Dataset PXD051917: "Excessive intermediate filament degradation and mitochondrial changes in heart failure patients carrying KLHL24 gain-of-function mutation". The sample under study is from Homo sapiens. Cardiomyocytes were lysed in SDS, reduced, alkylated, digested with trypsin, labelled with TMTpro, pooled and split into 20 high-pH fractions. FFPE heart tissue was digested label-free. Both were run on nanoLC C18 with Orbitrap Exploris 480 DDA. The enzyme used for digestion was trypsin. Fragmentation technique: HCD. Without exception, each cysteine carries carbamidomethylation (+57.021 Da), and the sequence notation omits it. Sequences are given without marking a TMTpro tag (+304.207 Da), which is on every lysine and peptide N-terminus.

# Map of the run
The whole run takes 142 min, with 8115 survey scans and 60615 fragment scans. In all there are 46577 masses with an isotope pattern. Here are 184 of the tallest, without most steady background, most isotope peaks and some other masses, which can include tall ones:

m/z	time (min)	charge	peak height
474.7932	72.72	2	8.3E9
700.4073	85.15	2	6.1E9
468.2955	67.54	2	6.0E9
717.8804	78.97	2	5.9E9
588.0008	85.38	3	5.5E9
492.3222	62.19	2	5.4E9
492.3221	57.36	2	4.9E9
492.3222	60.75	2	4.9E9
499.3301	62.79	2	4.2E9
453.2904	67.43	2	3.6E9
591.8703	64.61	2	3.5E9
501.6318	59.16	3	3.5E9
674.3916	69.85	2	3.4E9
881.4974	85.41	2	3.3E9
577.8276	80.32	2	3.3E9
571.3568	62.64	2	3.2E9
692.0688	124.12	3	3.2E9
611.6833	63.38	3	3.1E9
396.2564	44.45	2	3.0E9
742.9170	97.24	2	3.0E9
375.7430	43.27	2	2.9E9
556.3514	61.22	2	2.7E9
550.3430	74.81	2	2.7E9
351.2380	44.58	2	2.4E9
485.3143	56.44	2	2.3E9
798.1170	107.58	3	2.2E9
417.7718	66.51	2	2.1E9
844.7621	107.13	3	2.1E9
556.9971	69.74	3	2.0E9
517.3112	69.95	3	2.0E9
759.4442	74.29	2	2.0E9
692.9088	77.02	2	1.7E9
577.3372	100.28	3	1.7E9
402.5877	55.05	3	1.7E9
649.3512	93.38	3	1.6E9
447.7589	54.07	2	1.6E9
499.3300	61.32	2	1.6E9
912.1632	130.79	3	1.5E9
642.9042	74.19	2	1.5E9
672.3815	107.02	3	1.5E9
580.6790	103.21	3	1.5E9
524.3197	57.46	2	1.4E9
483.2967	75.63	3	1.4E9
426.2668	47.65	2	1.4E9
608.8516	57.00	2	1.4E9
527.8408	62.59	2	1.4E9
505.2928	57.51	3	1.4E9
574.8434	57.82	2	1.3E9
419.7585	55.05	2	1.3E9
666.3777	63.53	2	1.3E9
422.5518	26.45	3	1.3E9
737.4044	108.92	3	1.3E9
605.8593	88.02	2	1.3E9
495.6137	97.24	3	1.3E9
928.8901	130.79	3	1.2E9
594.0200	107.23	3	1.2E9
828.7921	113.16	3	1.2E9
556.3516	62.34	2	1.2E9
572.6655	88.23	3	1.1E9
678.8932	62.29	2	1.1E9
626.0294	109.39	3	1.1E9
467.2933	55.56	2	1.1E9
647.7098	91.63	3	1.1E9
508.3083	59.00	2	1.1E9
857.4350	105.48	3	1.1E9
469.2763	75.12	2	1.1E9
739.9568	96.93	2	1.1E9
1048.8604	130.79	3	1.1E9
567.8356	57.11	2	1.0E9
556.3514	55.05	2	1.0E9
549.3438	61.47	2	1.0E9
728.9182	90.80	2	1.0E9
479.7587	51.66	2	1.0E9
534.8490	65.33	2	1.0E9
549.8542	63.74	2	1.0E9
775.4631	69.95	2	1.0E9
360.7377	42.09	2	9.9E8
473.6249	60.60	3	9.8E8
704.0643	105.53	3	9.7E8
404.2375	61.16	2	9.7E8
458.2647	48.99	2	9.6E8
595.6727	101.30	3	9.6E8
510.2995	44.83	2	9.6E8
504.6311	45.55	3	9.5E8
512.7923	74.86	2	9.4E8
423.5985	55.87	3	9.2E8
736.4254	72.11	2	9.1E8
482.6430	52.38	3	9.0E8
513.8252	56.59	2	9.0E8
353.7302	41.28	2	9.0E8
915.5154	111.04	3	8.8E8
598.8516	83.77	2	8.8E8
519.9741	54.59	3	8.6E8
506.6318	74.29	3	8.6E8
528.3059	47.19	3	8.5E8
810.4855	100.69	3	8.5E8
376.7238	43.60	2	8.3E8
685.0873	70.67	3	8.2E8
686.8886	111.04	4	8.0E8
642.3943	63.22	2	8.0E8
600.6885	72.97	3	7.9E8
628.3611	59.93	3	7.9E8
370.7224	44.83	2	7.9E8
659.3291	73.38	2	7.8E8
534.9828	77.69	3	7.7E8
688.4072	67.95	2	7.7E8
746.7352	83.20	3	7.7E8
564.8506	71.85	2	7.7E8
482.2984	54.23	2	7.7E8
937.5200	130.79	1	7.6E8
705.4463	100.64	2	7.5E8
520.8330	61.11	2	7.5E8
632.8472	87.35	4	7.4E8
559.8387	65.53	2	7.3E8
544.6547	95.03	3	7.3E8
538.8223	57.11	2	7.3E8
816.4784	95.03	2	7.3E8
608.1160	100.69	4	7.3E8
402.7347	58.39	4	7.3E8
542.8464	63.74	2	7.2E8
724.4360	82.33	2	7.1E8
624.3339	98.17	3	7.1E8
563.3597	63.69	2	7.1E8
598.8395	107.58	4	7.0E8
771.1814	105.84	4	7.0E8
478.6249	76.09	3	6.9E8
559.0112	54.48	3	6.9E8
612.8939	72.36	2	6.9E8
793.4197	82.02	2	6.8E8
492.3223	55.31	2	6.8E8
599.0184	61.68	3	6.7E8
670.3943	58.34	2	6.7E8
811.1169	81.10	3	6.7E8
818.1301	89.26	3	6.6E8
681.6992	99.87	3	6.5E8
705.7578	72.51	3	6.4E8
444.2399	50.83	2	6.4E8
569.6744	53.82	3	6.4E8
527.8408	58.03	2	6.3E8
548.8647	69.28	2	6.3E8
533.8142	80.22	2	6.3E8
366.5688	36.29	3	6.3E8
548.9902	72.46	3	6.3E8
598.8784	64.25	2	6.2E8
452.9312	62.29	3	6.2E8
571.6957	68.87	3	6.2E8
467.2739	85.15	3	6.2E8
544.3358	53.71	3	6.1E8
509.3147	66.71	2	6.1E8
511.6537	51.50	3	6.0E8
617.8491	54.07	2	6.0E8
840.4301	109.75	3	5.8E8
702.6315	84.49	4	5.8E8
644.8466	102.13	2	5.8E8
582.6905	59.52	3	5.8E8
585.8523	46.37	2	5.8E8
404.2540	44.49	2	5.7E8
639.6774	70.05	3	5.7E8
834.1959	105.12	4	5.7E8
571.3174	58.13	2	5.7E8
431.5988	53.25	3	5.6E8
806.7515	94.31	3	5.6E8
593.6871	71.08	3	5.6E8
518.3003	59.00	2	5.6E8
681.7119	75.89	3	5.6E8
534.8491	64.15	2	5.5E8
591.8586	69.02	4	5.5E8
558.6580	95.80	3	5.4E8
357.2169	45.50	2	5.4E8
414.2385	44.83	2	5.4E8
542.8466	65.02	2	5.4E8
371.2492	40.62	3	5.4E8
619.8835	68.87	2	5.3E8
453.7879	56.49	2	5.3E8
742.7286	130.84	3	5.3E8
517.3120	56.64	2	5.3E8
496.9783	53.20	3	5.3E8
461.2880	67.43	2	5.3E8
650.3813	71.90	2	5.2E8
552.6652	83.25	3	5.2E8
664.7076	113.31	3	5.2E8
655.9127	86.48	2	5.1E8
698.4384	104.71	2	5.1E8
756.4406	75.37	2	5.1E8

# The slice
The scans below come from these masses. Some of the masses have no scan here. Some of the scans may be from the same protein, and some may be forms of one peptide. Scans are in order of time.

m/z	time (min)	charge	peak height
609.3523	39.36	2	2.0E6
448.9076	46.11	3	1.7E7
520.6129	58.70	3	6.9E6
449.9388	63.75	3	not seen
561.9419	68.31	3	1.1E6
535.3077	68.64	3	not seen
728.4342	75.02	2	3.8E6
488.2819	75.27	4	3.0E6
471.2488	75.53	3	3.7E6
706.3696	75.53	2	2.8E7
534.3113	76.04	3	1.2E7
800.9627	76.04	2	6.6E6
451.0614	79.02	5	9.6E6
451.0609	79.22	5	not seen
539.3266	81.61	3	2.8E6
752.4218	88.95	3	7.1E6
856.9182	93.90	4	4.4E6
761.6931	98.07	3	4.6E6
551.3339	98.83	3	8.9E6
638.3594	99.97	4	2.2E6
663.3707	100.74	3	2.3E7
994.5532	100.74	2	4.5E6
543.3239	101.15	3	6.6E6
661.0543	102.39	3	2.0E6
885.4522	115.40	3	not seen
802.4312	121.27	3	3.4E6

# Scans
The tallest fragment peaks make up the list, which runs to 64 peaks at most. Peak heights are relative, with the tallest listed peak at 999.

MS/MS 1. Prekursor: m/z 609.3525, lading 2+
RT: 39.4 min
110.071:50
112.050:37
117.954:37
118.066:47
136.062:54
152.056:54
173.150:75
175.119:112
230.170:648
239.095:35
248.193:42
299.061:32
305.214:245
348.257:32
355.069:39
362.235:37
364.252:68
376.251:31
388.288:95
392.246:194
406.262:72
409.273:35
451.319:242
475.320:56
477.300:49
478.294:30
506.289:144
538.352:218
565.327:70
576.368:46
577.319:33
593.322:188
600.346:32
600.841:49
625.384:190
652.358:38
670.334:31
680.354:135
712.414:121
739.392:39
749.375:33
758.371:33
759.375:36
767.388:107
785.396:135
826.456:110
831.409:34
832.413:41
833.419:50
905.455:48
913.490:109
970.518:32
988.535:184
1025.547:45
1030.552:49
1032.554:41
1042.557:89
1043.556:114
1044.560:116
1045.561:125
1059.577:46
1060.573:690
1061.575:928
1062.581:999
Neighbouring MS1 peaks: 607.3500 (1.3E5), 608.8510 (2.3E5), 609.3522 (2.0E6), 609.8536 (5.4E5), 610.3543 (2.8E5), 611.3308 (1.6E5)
Fragment annotation: 305.214 -> cleaved tag, 451.319 -> y(1), 538.352 -> y(2), 392.246 -> b(1), 625.384 -> y(3), 593.322 -> b(4), 680.354 -> b(5), 826.456 -> y(6), 767.388 -> b(6), 565.327 -> a(4), 364.252 -> a(1), 600.841 -> prec-17^2, 739.392 -> a(6), 652.358 -> a(5), 749.375 -> b(6)-18, 600.346 -> prec-18^2
Top hit: SSGGSSK (prob. 85%); alternatively none of these (prob. 15%)
Protein: Olfactory receptor 4F21 (OR4F21, O95013) (or a close relative)

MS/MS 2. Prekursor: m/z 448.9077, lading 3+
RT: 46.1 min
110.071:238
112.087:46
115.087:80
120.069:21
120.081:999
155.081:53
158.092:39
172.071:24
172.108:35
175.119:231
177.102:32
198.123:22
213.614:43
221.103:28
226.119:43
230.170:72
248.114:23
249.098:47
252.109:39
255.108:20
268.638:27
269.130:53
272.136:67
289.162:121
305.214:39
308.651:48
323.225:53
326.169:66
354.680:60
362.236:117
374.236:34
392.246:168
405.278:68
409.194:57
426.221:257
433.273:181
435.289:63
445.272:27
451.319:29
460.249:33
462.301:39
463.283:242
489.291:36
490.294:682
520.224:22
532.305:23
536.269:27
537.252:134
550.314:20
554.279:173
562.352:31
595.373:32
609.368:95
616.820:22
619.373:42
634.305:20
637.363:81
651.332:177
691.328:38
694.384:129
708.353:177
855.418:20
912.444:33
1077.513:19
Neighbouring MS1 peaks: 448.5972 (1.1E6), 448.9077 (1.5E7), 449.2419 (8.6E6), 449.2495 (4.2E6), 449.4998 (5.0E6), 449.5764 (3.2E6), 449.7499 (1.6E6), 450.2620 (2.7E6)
Fragment annotation: 120.081 -> immonium F, 490.294 -> b(3), 426.221 -> y(3), 110.071 -> immonium H, 175.119 -> y(1), 433.273 -> b(2), 651.332 -> y(5), 708.353 -> y(6), 554.279 -> y(4), 537.252 -> y(4)-17, 694.384 -> b(5), 289.162 -> y(2), 362.236 -> b(1), 609.368 -> a(4), 637.363 -> b(4), 405.278 -> a(2), 272.136 -> y(2)-17, 326.169 -> y(5)^2, 354.680 -> y(6)^2, 409.194 -> y(3)-17, 269.130 -> y(4)-17^2, 155.081 -> int(GP), 112.087 -> immonium R-17, 226.119 -> int(PQ), 213.614 -> y(3)^2, 305.214 -> cleaved tag, 252.109 -> int(HN), 158.092 -> y(1)-17, 462.301 -> a(3), 691.328 -> y(6)-17, 912.444 -> y(8), 536.269 -> y(4)-18, 198.123 -> int(PQ-28), 855.418 -> y(7), 634.305 -> y(5)-17
Top hit: GAGFGPQHNR (prob. 99%)
Protein: OCIA domain-containing protein 2 (OCIAD2, Q56VL3)

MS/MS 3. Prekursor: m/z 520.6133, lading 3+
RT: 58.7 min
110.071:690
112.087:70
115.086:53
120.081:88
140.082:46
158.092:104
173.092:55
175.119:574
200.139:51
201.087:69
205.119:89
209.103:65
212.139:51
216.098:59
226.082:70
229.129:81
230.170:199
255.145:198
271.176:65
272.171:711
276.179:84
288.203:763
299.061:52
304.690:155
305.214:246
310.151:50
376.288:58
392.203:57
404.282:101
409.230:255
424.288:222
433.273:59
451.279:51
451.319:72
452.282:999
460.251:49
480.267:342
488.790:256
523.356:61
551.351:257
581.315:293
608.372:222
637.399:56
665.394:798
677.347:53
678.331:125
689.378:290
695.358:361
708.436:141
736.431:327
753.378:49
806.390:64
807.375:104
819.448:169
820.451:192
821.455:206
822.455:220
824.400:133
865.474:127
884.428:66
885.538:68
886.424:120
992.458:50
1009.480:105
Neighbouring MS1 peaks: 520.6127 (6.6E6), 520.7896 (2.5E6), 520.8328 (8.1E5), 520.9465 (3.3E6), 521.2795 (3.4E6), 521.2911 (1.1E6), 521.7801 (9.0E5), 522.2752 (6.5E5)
Fragment annotation: 452.282 -> b(1), 665.394 -> b(4), 272.171 -> y(2), 110.071 -> immonium H, 175.119 -> y(1), 695.358 -> y(6), 480.267 -> y(4), 736.431 -> b(5), 581.315 -> y(5), 551.351 -> b(2), 409.230 -> y(3), 305.214 -> cleaved tag, 608.372 -> b(3), 424.288 -> a(1), 255.145 -> y(2)-17, 708.436 -> a(5), 824.400 -> y(7), 865.474 -> b(6), 678.331 -> y(6)-17, 1009.480 -> y(10), 807.375 -> y(7)-17, 158.092 -> y(1)-17, 205.119 -> y(3)^2, 120.081 -> immonium F, 112.087 -> immonium R-17, 201.087 -> int(AE), 209.103 -> int(AH), 806.390 -> y(7)-18, 523.356 -> a(2), 216.098 -> int(NT), 392.203 -> y(3)-17, 637.399 -> a(4), 173.092 -> int(TA), 677.347 -> y(6)-18, 992.458 -> y(10)-17, 310.151 -> int(TAH)
Top hit: FVGGAENTAHPR (prob. 99%)
Protein: Insulin-like growth factor-binding protein 5 (IGFBP5, P24593)

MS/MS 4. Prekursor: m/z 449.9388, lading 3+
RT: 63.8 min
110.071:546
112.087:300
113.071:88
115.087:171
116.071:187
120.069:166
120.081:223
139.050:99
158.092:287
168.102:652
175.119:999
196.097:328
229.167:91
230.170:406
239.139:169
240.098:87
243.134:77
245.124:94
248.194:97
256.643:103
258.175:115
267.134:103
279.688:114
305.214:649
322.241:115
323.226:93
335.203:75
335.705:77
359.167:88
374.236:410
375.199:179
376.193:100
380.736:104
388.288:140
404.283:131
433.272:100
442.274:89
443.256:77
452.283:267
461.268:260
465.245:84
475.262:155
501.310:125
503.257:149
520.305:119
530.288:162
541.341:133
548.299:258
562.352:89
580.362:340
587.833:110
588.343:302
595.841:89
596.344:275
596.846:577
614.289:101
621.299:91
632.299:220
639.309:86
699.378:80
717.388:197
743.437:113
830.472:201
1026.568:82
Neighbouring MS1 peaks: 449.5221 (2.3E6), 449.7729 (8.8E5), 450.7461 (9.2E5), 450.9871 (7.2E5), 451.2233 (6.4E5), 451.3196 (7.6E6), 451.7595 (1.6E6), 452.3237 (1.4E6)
Fragment annotation: 175.119 -> y(1), 305.214 -> cleaved tag, 588.343 -> y(5), 112.087 -> immonium R-17, 158.092 -> y(1)-17, 830.472 -> y(7), 717.388 -> y(6), 475.262 -> y(4), 501.310 -> b(2)-17, 743.437 -> b(4)-17, 380.736 -> b(4)^2, 376.193 -> y(3), 245.124 -> y(2)-17, 359.167 -> y(3)-17, 699.378 -> y(6)-18
Top hit: GRLELVNSR (prob. 99%)
Protein: Protein Wnt-5b (WNT5B, Q9H1J7)

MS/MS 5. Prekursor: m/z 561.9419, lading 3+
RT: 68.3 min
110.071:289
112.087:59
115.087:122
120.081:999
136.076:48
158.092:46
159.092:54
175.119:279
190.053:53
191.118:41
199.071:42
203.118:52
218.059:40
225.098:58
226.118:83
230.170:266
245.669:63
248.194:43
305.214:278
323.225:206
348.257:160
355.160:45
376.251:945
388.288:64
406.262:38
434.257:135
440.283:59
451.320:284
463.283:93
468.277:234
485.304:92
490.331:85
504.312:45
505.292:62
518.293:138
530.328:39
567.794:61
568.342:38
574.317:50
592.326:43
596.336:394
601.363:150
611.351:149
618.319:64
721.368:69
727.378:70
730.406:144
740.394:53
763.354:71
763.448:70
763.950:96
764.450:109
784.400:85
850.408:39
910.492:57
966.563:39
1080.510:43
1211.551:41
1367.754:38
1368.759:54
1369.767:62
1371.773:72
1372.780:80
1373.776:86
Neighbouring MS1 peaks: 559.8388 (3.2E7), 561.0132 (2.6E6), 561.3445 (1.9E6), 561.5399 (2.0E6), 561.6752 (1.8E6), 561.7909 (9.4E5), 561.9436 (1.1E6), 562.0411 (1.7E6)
Fragment annotation: 596.336 -> b(2), 451.320 -> y(1), 305.214 -> cleaved tag, 468.277 -> b(1), 611.351 -> y(2), 784.400 -> b(4), 727.378 -> b(3), 440.283 -> a(1), 740.394 -> y(3), 136.076 -> immonium Y, 568.342 -> a(2)
Top hit: YQMGCECK (prob. 99%)
Protein: Metalloproteinase inhibitor 2 (TIMP2, P16035)

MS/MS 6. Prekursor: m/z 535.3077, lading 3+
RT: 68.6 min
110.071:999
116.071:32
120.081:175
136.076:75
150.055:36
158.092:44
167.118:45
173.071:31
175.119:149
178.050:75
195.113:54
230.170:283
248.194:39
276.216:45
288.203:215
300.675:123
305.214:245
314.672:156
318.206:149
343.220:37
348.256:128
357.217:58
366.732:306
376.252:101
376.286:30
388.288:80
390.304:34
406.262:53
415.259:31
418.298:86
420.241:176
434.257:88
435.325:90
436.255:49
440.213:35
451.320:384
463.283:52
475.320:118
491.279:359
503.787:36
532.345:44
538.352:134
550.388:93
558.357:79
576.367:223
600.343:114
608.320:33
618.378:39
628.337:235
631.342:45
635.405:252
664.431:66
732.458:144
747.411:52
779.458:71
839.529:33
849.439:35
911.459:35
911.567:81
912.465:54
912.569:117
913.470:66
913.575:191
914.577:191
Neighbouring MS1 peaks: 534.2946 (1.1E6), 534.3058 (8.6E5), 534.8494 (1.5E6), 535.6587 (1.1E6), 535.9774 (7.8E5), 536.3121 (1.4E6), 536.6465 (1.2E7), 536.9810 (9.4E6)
Fragment annotation: 110.071 -> immonium H, 451.320 -> y(1), 491.279 -> b(2), 366.732 -> y(4)^2, 635.405 -> y(3), 305.214 -> cleaved tag, 628.337 -> b(3), 420.241 -> b(1), 120.081 -> immonium F, 314.672 -> b(3)^2, 318.206 -> y(3)^2, 732.458 -> y(4), 538.352 -> y(2), 600.343 -> a(3), 195.113 -> int(PP), 463.283 -> a(2), 167.118 -> int(PP-28), 618.378 -> y(3)-17, 415.259 -> y(5)^2
Top hit: DAHFPPPSK (prob. 99%)
Protein: OCIA domain-containing protein 2 (OCIAD2, Q56VL3)

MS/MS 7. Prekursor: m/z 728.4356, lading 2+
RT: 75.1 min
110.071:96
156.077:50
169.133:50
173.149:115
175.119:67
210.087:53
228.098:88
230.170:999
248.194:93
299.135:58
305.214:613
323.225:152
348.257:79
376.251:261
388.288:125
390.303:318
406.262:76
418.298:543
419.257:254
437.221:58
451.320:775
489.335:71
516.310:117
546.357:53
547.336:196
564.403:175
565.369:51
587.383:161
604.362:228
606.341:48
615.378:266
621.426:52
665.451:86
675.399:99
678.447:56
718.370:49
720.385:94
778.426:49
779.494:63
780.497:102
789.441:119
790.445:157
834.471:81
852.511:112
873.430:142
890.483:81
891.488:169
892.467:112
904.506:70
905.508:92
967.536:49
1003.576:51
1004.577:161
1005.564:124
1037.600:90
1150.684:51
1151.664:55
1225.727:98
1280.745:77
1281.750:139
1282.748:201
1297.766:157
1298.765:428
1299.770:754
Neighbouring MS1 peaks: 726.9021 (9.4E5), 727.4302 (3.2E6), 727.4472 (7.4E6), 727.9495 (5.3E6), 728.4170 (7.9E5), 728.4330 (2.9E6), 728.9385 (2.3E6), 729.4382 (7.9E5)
Fragment annotation: 451.320 -> y(1), 305.214 -> cleaved tag, 376.251 -> b(1), 604.362 -> b(3), 564.403 -> y(2), 852.511 -> y(5), 892.467 -> b(6), 348.257 -> a(1), 489.335 -> b(2), 678.447 -> y(3), 967.536 -> y(6), 778.426 -> b(5)
Top hit: AIDSSNLK (prob. 99%)
Protein: PCI domain-containing protein 2 (PCID2, Q5JVF3)
Looks chimeric with: LEQNTIK/2 at m/z 727.45, with 665.451 -> y(3), 675.399 -> b(3), 779.494 -> y(4), 789.441 -> b(4), 1003.576 -> b(6)

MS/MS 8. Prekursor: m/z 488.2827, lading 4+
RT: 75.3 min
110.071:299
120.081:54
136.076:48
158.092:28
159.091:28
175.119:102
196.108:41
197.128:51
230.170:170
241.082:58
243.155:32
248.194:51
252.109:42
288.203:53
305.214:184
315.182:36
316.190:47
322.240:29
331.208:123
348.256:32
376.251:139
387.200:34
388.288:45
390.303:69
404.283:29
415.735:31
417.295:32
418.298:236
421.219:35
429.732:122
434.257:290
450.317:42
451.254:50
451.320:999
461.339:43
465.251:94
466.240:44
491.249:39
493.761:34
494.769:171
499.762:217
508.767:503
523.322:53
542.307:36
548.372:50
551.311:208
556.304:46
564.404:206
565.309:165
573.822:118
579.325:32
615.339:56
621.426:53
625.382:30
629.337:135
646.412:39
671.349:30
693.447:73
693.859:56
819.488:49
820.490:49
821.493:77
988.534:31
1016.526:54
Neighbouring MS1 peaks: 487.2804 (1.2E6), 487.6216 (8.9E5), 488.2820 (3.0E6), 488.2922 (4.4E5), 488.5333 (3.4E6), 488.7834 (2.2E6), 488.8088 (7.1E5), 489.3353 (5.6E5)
Fragment annotation: 451.320 -> y(1), 508.767 -> b(6)^2, 110.071 -> immonium H, 499.762 -> b(6)-18^2, 564.404 -> y(2), 305.214 -> cleaved tag, 565.309 -> b(7)^2, 629.337 -> b(8)^2, 429.732 -> b(4)^2, 465.251 -> b(5)^2, 693.447 -> y(3), 693.859 -> b(9)^2, 1016.526 -> b(6), 556.304 -> b(7)-18^2, 421.219 -> b(4)-17^2, 988.534 -> a(6)
Top hit: RHMEASLQELK (prob. 99%)
Protein: Insulin-like growth factor-binding protein 5 (IGFBP5, P24593)

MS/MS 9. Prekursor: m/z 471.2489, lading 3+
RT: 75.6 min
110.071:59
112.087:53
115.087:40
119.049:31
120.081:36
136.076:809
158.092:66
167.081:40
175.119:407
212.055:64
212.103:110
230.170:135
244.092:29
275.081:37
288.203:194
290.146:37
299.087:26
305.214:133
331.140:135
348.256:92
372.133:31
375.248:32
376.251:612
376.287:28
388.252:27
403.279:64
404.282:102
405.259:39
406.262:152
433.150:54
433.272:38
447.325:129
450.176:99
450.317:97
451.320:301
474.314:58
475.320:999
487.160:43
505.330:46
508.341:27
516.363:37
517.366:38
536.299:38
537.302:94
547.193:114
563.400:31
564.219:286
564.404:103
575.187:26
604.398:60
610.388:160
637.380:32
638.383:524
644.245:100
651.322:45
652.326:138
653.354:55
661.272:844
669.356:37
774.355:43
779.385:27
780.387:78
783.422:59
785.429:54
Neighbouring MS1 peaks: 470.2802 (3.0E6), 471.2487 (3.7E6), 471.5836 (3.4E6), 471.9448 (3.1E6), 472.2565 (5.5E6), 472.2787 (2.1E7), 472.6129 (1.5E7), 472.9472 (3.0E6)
Fragment annotation: 475.320 -> b(2), 661.272 -> y(5), 136.076 -> immonium Y, 376.251 -> b(1), 638.383 -> b(3), 175.119 -> y(1), 564.219 -> y(4), 610.388 -> a(3), 331.140 -> y(5)^2, 305.214 -> cleaved tag, 447.325 -> a(2), 547.193 -> y(4)-17, 212.103 -> int(PN), 644.245 -> y(5)-17, 450.176 -> y(3), 348.256 -> a(1), 158.092 -> y(1)-17, 433.150 -> y(3)-17, 112.087 -> immonium R-17, 487.160 -> int(PNCD), 774.355 -> y(6), 290.146 -> y(2), 275.081 -> int(NC), 372.133 -> int(PNC)
Top hit: AVYLPNCDR (prob. 99%)
Protein: Insulin-like growth factor-binding protein 5 (IGFBP5, P24593)

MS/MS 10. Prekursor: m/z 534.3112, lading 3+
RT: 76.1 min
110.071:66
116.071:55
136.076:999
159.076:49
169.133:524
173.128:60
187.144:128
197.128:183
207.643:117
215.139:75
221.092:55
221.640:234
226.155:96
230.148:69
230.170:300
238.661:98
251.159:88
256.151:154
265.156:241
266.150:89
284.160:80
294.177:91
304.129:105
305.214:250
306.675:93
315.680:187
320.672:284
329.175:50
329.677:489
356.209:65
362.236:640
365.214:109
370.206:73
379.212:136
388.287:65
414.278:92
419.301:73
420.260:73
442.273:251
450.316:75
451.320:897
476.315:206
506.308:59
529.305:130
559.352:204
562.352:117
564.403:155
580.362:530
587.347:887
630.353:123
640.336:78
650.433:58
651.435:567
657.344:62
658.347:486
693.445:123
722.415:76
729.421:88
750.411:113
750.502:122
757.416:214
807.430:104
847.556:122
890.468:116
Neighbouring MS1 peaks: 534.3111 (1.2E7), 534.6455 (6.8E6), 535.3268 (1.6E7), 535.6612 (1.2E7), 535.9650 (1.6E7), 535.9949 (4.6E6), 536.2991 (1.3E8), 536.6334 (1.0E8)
Fragment annotation: 136.076 -> immonium Y, 451.320 -> y(1), 587.347 -> b(3), 362.236 -> b(1), 580.362 -> y(2), 305.214 -> cleaved tag, 559.352 -> a(3), 693.445 -> y(3), 562.352 -> y(2)-18, 890.468 -> b(6)-18, 750.411 -> b(4), 807.430 -> b(5), 722.415 -> a(4)
Top hit: GPQYGTLEK (prob. 99%)
Protein: Protein kinase C and casein kinase substrate in neurons protein 3 (PACSIN3, Q9UKS6)

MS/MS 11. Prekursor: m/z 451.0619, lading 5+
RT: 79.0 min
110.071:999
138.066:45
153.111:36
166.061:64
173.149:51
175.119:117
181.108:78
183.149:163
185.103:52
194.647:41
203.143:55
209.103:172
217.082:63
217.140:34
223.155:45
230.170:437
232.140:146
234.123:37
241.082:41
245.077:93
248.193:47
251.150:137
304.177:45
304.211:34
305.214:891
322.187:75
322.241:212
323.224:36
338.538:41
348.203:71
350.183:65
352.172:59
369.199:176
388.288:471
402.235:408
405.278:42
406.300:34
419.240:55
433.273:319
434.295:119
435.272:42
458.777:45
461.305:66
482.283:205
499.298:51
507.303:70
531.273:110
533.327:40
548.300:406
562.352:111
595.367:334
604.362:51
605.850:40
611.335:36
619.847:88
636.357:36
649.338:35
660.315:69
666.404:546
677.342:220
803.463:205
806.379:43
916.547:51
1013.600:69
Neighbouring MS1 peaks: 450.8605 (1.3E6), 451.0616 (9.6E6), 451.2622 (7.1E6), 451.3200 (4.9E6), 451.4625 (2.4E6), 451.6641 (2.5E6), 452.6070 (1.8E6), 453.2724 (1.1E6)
Fragment annotation: 110.071 -> immonium H, 305.214 -> cleaved tag, 666.404 -> y(6), 402.235 -> y(7)^2, 548.300 -> b(2), 595.367 -> y(5), 433.273 -> b(1), 677.342 -> b(3), 803.463 -> y(7), 482.283 -> y(4), 369.199 -> y(3), 209.103 -> int(HA), 232.140 -> y(2), 251.150 -> int(LH), 175.119 -> y(1), 562.352 -> int(EK), 531.273 -> b(2)-17, 245.077 -> int(DE), 619.847 -> b(5)^2, 181.108 -> int(HA-28), 322.187 -> int(LHA), 348.203 -> int(PLH), 507.303 -> y(9)^2, 660.315 -> b(3)-17, 1013.600 -> y(9), 217.082 -> int(DE-28), 352.172 -> y(3)-17, 419.240 -> int(PLHA), 185.103 -> y(3)^2, 916.547 -> y(8), 223.155 -> int(LH-28), 458.777 -> y(8)^2, 806.379 -> b(4), 435.272 -> int(LHAL), 405.278 -> a(1), 338.538 -> y(9)^3, 611.335 -> b(5)-17^2
Top hit: QDEEKPLHALLHGR (prob. 99%)
Protein: Insulin-like growth factor-binding protein 5 (IGFBP5, P24593)

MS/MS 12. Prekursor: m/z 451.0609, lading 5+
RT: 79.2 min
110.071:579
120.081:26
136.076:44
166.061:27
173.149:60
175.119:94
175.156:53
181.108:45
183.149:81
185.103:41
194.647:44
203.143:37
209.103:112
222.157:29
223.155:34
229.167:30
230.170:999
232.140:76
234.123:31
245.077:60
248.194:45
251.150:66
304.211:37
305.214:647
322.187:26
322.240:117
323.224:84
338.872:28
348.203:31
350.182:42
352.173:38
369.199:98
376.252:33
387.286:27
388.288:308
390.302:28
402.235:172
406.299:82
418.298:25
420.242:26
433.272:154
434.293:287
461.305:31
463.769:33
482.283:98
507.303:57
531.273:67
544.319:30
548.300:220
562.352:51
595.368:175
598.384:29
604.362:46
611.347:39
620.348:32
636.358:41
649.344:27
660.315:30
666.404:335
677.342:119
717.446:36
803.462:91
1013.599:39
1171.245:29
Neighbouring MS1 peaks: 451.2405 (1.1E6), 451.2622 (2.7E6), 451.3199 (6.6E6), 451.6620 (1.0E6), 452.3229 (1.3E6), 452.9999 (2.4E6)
The same precursor as scan 11 and at about the same time. Shared peaks include that scan's y(3)^2, y(4), y(5), y(6), y(7), y(7)^2, y(9) and y(9)^2.
Fragment annotation: 305.214 -> cleaved tag, 110.071 -> immonium H, 666.404 -> y(6), 548.300 -> b(2), 595.368 -> y(5), 402.235 -> y(7)^2, 433.272 -> b(1), 677.342 -> b(3), 482.283 -> y(4), 369.199 -> y(3), 175.119 -> y(1), 803.462 -> y(7), 232.140 -> y(2), 531.273 -> b(2)-17, 507.303 -> y(9)^2, 185.103 -> y(3)^2, 1013.599 -> y(9), 352.173 -> y(3)-17, 348.203 -> int(PLH), 660.315 -> b(3)-17, 649.344 -> a(3), 322.187 -> int(LHA)
Top hit: QDEEKPLHALLHGR (prob. 99%)
Protein: Insulin-like growth factor-binding protein 5 (IGFBP5, P24593)

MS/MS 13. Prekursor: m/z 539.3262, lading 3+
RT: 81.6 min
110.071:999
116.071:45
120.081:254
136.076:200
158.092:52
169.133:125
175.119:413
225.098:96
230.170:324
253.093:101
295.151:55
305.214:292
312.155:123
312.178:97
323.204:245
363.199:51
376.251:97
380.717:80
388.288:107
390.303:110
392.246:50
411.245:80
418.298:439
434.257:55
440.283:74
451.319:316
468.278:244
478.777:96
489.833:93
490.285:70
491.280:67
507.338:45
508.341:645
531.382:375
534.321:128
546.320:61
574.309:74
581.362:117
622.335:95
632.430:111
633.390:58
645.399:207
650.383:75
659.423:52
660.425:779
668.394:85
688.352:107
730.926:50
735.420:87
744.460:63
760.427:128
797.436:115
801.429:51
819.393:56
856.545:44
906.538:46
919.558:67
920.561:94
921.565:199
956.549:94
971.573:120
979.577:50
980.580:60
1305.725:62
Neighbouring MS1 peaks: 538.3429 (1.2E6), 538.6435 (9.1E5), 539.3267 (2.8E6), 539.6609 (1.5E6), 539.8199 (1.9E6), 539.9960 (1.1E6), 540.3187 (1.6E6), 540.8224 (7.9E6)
Fragment annotation: 110.071 -> immonium H, 660.425 -> b(3), 508.341 -> y(2), 418.298 -> b(1), 531.382 -> b(2), 451.319 -> y(1), 305.214 -> cleaved tag, 323.204 -> y(3)^2, 645.399 -> y(3), 760.427 -> y(4), 312.155 -> int(PVD), 971.573 -> b(6), 632.430 -> a(3), 390.303 -> a(1), 253.093 -> int(DH), 478.777 -> y(6)^2, 225.098 -> int(DH-28), 956.549 -> y(6), 380.717 -> y(4)^2, 856.545 -> b(5)
Top hit: LLEPVDHGK (prob. 99%)
Protein: Probable ATP-dependent RNA helicase DDX46 (DDX46, Q7L014)
Looks chimeric with: YLSEMNYVHR/3 at m/z 539.28, with 175.119 -> y(1), 312.178 -> y(2), 411.245 -> y(3), 574.309 -> y(4), 581.362 -> b(2), 668.394 -> b(3), 688.352 -> y(5), 797.436 -> b(4), 819.393 -> y(6)

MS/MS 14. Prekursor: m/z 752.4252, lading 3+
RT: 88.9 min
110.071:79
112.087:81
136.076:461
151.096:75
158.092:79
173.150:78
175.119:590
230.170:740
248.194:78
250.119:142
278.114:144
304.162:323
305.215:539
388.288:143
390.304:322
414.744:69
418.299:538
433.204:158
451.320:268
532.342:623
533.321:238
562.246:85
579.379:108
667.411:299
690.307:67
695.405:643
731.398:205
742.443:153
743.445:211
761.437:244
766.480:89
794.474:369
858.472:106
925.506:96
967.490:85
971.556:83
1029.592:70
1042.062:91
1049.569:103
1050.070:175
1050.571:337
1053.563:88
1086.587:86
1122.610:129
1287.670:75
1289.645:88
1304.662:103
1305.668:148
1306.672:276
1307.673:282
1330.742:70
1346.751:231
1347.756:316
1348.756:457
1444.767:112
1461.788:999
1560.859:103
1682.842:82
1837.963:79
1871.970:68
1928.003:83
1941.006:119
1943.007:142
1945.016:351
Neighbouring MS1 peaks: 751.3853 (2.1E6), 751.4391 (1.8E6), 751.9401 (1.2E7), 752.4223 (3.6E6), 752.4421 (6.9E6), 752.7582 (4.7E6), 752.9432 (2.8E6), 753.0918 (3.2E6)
Fragment annotation: 1461.788 -> y(9), 695.405 -> b(3), 532.342 -> b(2), 175.119 -> y(1), 305.215 -> cleaved tag, 418.299 -> b(1), 136.076 -> immonium Y, 794.474 -> b(4), 304.162 -> y(2), 390.304 -> a(1), 667.411 -> a(3), 731.398 -> y(9)^2, 433.204 -> y(3), 278.114 -> int(NY), 250.119 -> int(NY-28), 1122.610 -> y(6), 1444.767 -> y(9)-17, 1560.859 -> y(10), 766.480 -> a(4), 562.246 -> y(4), 112.087 -> immonium R-17, 1837.963 -> y(12), 158.092 -> y(1)-17, 1029.592 -> int(PLEKQE), 690.307 -> y(5)
Top hit: LNYVPLEKQEEER (prob. 99%)
Protein: Probable ATP-dependent RNA helicase DDX46 (DDX46, Q7L014)

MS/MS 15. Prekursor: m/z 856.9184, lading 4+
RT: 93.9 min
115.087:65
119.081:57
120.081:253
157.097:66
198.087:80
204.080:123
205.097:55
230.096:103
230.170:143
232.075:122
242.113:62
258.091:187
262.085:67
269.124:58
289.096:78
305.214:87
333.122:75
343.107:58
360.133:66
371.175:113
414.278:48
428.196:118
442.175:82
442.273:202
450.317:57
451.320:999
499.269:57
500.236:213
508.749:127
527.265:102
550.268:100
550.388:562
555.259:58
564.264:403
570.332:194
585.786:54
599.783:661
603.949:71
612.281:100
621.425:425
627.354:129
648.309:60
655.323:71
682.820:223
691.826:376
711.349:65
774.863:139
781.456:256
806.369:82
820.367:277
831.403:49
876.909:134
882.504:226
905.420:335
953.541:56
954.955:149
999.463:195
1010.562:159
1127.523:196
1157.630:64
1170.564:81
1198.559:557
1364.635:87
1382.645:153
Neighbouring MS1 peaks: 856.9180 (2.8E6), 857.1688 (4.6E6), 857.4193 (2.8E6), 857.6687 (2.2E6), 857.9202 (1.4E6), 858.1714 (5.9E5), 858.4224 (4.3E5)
Fragment annotation: 451.320 -> y(1), 599.783 -> b(8)^2, 550.388 -> y(2), 1198.559 -> b(8), 621.425 -> y(3), 564.264 -> b(7)^2, 691.826 -> b(10)^2, 905.420 -> b(14)^2, 820.367 -> b(12)^2, 781.456 -> y(4), 120.081 -> immonium F, 882.504 -> y(5), 682.820 -> b(10)-18^2, 500.236 -> b(6)^2, 442.273 -> b(1), 1127.523 -> b(7), 999.463 -> b(6), 570.332 -> b(2), 258.091 -> int(PC), 1010.562 -> y(7), 1382.645 -> b(10), 954.955 -> b(15)^2, 876.909 -> b(13)^2, 627.354 -> b(3), 204.080 -> int(CA-28), 232.075 -> int(CA), 428.196 -> int(PCLG), 371.175 -> int(PCL), 230.096 -> int(PC-28), 527.265 -> int(PCLGV), 612.281 -> int(PSPCLG), 1364.635 -> b(10)-18, 305.214 -> cleaved tag, 442.175 -> int(PSPC), 1170.564 -> a(8), 289.096 -> int(QC), 333.122 -> int(ATC), 655.323 -> int(PCLGVQ), 262.085 -> int(TC), 157.097 -> int(GV), 360.133 -> int(QCA), 1157.630 -> y(8), 648.309 -> b(9)^2, 555.259 -> b(7)-18^2, 953.541 -> y(6), 205.097 -> int(FG), 414.278 -> a(1)
Top hit: HQGPCDQAPSPCLGVQCAFGATCAVK (prob. 99%)
Protein: Agrin (AGRN, O00468)

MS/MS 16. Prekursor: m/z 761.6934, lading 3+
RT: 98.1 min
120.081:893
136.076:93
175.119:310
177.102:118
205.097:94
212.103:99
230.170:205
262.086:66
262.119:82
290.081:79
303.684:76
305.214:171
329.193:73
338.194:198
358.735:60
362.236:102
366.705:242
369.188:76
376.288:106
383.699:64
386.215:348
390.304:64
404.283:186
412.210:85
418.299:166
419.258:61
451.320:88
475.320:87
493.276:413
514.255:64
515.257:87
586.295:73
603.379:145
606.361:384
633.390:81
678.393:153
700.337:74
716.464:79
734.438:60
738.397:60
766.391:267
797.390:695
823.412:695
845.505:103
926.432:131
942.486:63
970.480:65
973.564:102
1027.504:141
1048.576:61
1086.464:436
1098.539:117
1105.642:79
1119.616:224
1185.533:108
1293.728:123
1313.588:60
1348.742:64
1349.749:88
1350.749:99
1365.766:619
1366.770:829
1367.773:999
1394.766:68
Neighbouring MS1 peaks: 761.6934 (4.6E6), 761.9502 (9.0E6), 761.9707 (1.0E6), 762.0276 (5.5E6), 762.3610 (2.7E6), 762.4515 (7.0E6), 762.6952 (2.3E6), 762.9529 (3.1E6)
Fragment annotation: 120.081 -> immonium F, 797.390 -> y(8), 823.412 -> b(5), 1086.464 -> y(10), 493.276 -> b(2), 606.361 -> b(3), 386.215 -> y(4), 175.119 -> y(1), 766.391 -> b(4), 305.214 -> cleaved tag, 1027.504 -> b(7), 926.432 -> y(9), 177.102 -> int(GF-28), 1098.539 -> b(8), 1185.533 -> y(11), 362.236 -> b(1), 212.103 -> int(PN), 205.097 -> int(GF), 515.257 -> y(5), 262.119 -> int(GFG), 290.081 -> int(CE), 369.188 -> y(4)-17, 700.337 -> y(7), 586.295 -> y(6), 329.193 -> y(3), 262.086 -> int(CE-28), 970.480 -> b(6), 942.486 -> a(6), 1313.588 -> y(13), 738.397 -> a(4)
Top hit: GMLCGFGAVCEPNAEGPGR (prob. 99%)
Protein: Agrin (AGRN, O00468)
Looks chimeric with: VAQLEQVYIR/2 at m/z 761.95, with 475.320 -> b(2), 603.379 -> b(3), 678.393 -> y(5), 716.464 -> b(4), 845.505 -> b(5), 973.564 -> b(6), 1048.576 -> y(8), 1119.616 -> y(9)

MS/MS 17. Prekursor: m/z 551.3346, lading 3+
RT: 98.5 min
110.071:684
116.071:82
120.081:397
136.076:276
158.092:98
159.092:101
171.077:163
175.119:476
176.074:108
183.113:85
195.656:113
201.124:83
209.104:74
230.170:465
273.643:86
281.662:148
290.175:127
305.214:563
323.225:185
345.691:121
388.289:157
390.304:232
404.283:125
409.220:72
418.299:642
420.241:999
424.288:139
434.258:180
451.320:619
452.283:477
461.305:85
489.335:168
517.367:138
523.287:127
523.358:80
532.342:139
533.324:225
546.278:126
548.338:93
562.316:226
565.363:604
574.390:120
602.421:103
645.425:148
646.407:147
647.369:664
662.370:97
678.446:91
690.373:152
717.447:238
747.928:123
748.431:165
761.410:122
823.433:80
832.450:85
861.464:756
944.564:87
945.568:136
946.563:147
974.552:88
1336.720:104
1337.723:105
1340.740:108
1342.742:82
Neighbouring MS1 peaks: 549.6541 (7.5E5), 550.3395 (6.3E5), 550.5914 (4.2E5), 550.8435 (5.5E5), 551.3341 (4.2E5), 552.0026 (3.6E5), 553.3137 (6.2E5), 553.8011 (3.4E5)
Fragment annotation: 861.464 -> b(5), 647.369 -> b(3), 418.299 -> b(1), 451.320 -> y(1), 565.363 -> y(2), 305.214 -> cleaved tag, 390.304 -> a(1), 532.342 -> b(2), 548.338 -> y(2)-17, 678.446 -> y(3), 974.552 -> b(6)
Top hit: INDVDLINK (prob. 99%)
Protein: Disks large homolog 5 (DLG5, Q8TDM6)

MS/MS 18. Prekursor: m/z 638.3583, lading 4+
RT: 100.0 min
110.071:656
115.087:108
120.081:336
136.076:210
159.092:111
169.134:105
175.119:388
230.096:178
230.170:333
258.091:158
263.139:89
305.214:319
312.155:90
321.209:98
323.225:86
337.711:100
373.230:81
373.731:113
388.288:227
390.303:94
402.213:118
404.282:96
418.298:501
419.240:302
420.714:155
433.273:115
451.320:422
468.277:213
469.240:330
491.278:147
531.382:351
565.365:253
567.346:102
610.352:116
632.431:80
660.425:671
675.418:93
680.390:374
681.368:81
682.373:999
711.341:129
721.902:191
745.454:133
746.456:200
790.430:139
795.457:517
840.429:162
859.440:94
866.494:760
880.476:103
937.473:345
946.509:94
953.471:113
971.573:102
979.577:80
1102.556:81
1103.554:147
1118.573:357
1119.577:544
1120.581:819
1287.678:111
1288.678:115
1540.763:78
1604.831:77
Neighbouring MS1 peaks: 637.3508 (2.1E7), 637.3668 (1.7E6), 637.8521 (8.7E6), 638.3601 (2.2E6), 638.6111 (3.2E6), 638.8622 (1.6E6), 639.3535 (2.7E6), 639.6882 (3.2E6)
Relative to scan 13, the neutral mass is about 934.45 Da heavier. The peaks in common include that scan's b(1), b(2), b(3) and b(6). Moved by the same mass, divided by the ion's charge: scan 13's y(3)^2 to 790.430 (y(10)^2 here).
Fragment annotation: 660.425 -> b(3), 110.071 -> immonium H, 418.298 -> b(1), 175.119 -> y(1), 531.382 -> b(2), 120.081 -> immonium F, 305.214 -> cleaved tag, 419.240 -> y(3), 136.076 -> immonium Y, 721.902 -> y(9)^2, 790.430 -> y(10)^2, 711.341 -> y(5), 402.213 -> y(3)-17, 953.471 -> y(7), 971.573 -> b(6), 390.303 -> a(1), 312.155 -> int(PVD), 632.431 -> a(3)
Top hit: LLEPVDHGKIEYEPFR (prob. 99%)
Protein: Probable ATP-dependent RNA helicase DDX46 (DDX46, Q7L014)

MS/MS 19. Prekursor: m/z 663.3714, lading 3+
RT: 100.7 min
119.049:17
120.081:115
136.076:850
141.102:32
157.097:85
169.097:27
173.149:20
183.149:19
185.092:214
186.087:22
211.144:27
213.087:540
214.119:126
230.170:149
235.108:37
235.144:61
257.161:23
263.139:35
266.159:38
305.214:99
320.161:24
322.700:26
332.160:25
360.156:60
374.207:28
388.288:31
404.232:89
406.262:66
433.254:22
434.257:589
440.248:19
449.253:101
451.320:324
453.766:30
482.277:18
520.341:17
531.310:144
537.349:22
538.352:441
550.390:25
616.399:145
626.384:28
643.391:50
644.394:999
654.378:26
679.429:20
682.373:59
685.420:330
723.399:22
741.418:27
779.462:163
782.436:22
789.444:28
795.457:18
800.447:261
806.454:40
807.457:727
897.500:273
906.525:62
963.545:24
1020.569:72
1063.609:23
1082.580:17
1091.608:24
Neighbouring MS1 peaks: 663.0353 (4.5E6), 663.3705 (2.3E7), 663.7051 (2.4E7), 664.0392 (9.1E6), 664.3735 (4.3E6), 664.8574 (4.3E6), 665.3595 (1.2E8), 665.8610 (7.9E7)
Fragment annotation: 644.394 -> b(3), 136.076 -> immonium Y, 807.457 -> b(4), 434.257 -> b(1), 213.087 -> int(PD), 538.352 -> y(2), 685.420 -> y(3), 451.320 -> y(1), 897.500 -> y(5), 800.447 -> y(4), 185.092 -> int(PD-28), 779.462 -> a(4), 616.399 -> a(3), 531.310 -> b(2), 214.119 -> int(VGG), 120.081 -> immonium F, 449.253 -> y(5)^2, 305.214 -> cleaved tag, 157.097 -> int(VG), 1020.569 -> b(7), 406.262 -> a(1), 906.525 -> b(5), 235.144 -> int(YV-28), 360.156 -> int(PDF), 235.108 -> int(FS), 263.139 -> int(YV), 141.102 -> int(AP-28), 789.444 -> b(4)-18, 374.207 -> int(PLY), 626.384 -> b(3)-18, 211.144 -> int(PL), 169.097 -> int(AP), 963.545 -> b(6), 320.161 -> int(YVG), 1091.608 -> b(8), 1063.609 -> a(8), 186.087 -> int(GGA), 782.436 -> y(4)-18, 440.248 -> y(5)-18^2, 183.149 -> int(PL-28), 520.341 -> y(2)-18, 1082.580 -> y(8)
Top hit: EPLYVGGAPDFSK (prob. 99%)
Protein: Agrin (AGRN, O00468)

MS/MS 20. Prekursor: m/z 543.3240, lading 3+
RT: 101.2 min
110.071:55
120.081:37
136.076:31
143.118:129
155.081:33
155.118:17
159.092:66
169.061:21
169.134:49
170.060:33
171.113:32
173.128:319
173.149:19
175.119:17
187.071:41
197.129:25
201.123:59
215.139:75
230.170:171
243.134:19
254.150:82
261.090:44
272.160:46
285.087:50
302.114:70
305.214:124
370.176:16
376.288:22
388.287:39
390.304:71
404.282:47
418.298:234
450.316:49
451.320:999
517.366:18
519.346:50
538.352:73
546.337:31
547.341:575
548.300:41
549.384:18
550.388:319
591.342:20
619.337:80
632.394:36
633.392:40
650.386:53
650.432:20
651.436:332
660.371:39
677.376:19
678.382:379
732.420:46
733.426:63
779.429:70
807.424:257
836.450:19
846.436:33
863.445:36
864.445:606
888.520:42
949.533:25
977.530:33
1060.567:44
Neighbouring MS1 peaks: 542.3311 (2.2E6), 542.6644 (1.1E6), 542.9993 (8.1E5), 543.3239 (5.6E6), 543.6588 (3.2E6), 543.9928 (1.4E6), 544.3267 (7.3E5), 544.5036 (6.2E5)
Fragment annotation: 451.320 -> y(1), 864.445 -> b(5), 547.341 -> b(2), 678.382 -> b(3), 651.436 -> y(3), 550.388 -> y(2), 173.128 -> int(TV-28), 807.424 -> b(4), 418.298 -> b(1), 143.118 -> int(GI-28), 305.214 -> cleaved tag, 254.150 -> int(GIT-18), 215.139 -> int(IT), 390.304 -> a(1), 779.429 -> a(4), 201.123 -> int(TV), 650.386 -> a(3), 519.346 -> a(2), 272.160 -> int(GIT), 261.090 -> int(EM), 1060.567 -> b(7)-18, 187.071 -> int(EG), 660.371 -> b(3)-18, 977.530 -> b(6), 846.436 -> b(5)-18, 171.113 -> int(GI), 949.533 -> a(6), 197.129 -> int(IT-18), 169.061 -> int(EG-18), 836.450 -> a(5)
Top hit: LEMEGITVK (prob. 99%)
Protein: Probable ATP-dependent RNA helicase DDX46 (DDX46, Q7L014)

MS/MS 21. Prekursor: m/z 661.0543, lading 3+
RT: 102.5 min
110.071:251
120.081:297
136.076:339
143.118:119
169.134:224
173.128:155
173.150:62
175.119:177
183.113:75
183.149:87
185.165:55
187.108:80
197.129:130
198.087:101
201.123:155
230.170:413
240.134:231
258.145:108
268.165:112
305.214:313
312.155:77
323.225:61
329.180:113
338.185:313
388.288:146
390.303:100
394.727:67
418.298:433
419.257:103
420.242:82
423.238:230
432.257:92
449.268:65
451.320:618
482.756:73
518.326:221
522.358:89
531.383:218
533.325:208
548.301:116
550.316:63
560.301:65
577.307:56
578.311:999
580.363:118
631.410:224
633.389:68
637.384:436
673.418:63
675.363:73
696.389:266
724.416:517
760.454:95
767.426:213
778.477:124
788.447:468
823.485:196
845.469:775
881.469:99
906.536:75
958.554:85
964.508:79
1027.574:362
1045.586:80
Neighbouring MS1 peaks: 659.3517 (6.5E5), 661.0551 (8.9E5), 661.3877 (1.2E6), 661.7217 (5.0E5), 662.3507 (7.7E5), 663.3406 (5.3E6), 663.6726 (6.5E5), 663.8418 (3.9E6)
Fragment annotation: 578.311 -> b(3), 845.469 -> b(6), 451.320 -> y(1), 724.416 -> y(4), 788.447 -> b(5), 637.384 -> y(3), 1027.574 -> b(8)-18, 305.214 -> cleaved tag, 240.134 -> int(GIS-18), 823.485 -> y(5), 580.363 -> y(2), 268.165 -> int(PLG), 258.145 -> int(GIS), 760.454 -> a(5), 958.554 -> b(7), 1045.586 -> b(8), 675.363 -> b(4), 449.268 -> b(2), 560.301 -> b(3)-18, 550.316 -> a(3)
Top hit: GSEPLGISIVSGEK (prob. 99%)
Protein: Disks large homolog 5 (DLG5, Q8TDM6)

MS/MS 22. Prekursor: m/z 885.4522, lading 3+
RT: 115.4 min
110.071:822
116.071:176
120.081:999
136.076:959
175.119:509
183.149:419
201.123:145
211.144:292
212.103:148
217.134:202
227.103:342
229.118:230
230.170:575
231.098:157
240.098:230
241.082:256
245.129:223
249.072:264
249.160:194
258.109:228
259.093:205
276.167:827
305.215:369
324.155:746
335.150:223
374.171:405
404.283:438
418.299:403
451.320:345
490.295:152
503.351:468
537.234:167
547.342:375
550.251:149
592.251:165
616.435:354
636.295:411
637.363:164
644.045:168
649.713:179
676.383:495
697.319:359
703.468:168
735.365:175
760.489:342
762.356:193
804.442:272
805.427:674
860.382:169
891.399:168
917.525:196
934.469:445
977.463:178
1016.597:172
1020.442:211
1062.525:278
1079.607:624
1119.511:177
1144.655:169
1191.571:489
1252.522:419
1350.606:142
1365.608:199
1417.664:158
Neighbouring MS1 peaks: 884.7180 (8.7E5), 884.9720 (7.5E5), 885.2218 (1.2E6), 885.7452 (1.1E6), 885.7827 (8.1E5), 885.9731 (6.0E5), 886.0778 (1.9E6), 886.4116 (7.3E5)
Fragment annotation: 120.081 -> immonium F, 276.167 -> y(2), 1079.607 -> b(8), 175.119 -> y(1), 503.351 -> b(2), 404.283 -> b(1), 1252.522 -> y(11), 636.295 -> y(6), 374.171 -> y(3)-17, 305.215 -> cleaved tag, 616.435 -> b(3), 760.489 -> b(5), 1365.608 -> y(12), 977.463 -> y(9), 735.365 -> y(7), 703.468 -> b(4)
Top hit: VVISGFGDPLICDNQVSTGDTR (prob. 99%)
Protein: Agrin (AGRN, O00468)
Looks chimeric with: KKM(+15.99)DADLSQLQTEVEEAVQECR/4 at m/z 884.72, with 335.150 -> y(2), 592.251 -> y(4), 762.356 -> y(6), 891.399 -> y(7), 1020.442 -> y(8), 1119.511 -> y(9)

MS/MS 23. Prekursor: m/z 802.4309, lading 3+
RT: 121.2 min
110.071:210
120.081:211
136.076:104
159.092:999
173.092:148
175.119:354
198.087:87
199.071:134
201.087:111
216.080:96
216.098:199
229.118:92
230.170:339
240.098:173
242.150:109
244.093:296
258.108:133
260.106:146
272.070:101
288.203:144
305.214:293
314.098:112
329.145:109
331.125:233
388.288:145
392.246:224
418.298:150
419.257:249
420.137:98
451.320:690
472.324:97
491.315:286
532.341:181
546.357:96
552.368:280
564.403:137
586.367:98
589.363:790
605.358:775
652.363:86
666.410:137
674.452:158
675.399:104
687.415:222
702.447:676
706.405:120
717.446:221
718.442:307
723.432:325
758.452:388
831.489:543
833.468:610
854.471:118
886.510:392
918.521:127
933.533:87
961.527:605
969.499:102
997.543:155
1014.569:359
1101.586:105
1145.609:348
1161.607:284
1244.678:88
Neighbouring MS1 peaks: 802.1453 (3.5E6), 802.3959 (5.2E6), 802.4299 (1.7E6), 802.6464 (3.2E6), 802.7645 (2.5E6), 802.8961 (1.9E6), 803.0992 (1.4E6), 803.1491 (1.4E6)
Fragment annotation: 589.363 -> b(3), 702.447 -> b(4), 831.489 -> b(5), 886.510 -> y(8), 758.452 -> y(7), 1014.569 -> y(9), 175.119 -> y(1), 1145.609 -> y(10), 305.214 -> cleaved tag, 1161.607 -> b(8), 419.257 -> b(1), 331.125 -> int(SQD), 687.415 -> y(6), 532.341 -> b(2), 674.452 -> a(4), 997.543 -> y(9)-17, 288.203 -> y(2), 918.521 -> b(6), 586.367 -> y(5), 472.324 -> y(4), 1244.678 -> y(11)
Top hit: NLGIESQDVMQQATNAILR (prob. 99%)
Protein: Probable ATP-dependent RNA helicase DDX46 (DDX46, Q7L014)
Looks chimeric with: SVNLDQWTAEQIQCMQDMGNTK/4 at m/z 802.15, with 451.320 -> y(1), 491.315 -> b(2), 552.368 -> y(2), 605.358 -> b(3), 666.410 -> y(3), 718.442 -> b(4), 723.432 -> y(4), 833.468 -> b(5), 854.471 -> y(5), 961.527 -> b(6), 969.499 -> y(6)

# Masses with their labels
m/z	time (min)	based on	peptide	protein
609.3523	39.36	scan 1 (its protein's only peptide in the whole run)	SSGGSSK	OR4F21 (or a close relative) (rests on one peptide)
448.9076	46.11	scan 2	GAGFGPQHNR	OCIAD2
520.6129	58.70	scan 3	FVGGAENTAHPR	IGFBP5
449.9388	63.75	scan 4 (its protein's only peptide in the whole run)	GRLELVNSR	WNT5B (rests on one peptide)
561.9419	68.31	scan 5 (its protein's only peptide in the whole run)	YQMGCECK	TIMP2 (rests on one peptide)
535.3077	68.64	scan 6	DAHFPPPSK	OCIAD2
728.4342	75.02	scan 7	AIDSSNLK	PCID2
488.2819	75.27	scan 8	RHMEASLQELK	IGFBP5
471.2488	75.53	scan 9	AVYLPNCDR	IGFBP5
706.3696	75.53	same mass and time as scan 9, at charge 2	AVYLPNCDR	IGFBP5
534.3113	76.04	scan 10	GPQYGTLEK	PACSIN3
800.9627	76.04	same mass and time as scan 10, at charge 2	GPQYGTLEK	PACSIN3
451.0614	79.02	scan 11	QDEEKPLHALLHGR	IGFBP5
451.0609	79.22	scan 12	QDEEKPLHALLHGR	IGFBP5
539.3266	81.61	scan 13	LLEPVDHGK	DDX46
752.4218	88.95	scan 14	LNYVPLEKQEEER	DDX46
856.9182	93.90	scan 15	HQGPCDQAPSPCLGVQCAFGATCAVK	AGRN
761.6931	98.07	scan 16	GMLCGFGAVCEPNAEGPGR	AGRN
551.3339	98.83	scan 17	INDVDLINK	DLG5
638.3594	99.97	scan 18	LLEPVDHGKIEYEPFR	DDX46
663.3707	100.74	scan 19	EPLYVGGAPDFSK	AGRN
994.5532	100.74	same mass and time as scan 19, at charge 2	EPLYVGGAPDFSK	AGRN
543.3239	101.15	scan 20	LEMEGITVK	DDX46
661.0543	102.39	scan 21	GSEPLGISIVSGEK	DLG5
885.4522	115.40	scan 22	VVISGFGDPLICDNQVSTGDTR	AGRN
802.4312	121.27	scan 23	NLGIESQDVMQQATNAILR	DDX46

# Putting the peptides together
- Scans 2 and 6: 2 peptides of OCIA domain-containing protein 2 (OCIAD2, Q56VL3). These scans cover residues 13-21 and 119-128 of its 154 residues.
- Scans 3, 8, 9, 11 and 12: 4 peptides of Insulin-like growth factor-binding protein 5 (IGFBP5, P24593). These scans cover residues 84-97, 165-176, 194-204 and 213-221 of its 272 residues.
- Scans 13, 14, 18, 20 and 23: 5 peptides of Probable ATP-dependent RNA helicase DDX46 (DDX46, Q7L014). These scans cover residues 317-332, 355-363, 864-882 and 908-920 of its 1031 residues.
- Scans 15, 16, 19 and 22: 4 peptides of Agrin (AGRN, O00468). These scans cover residues 92-113, 174-192, 457-482 and 1765-1777 of its 2068 residues.
- Scans 17 and 21: 2 peptides of Disks large homolog 5 (DLG5, Q8TDM6). These scans cover residues 678-686 and 1356-1369 of its 1919 residues.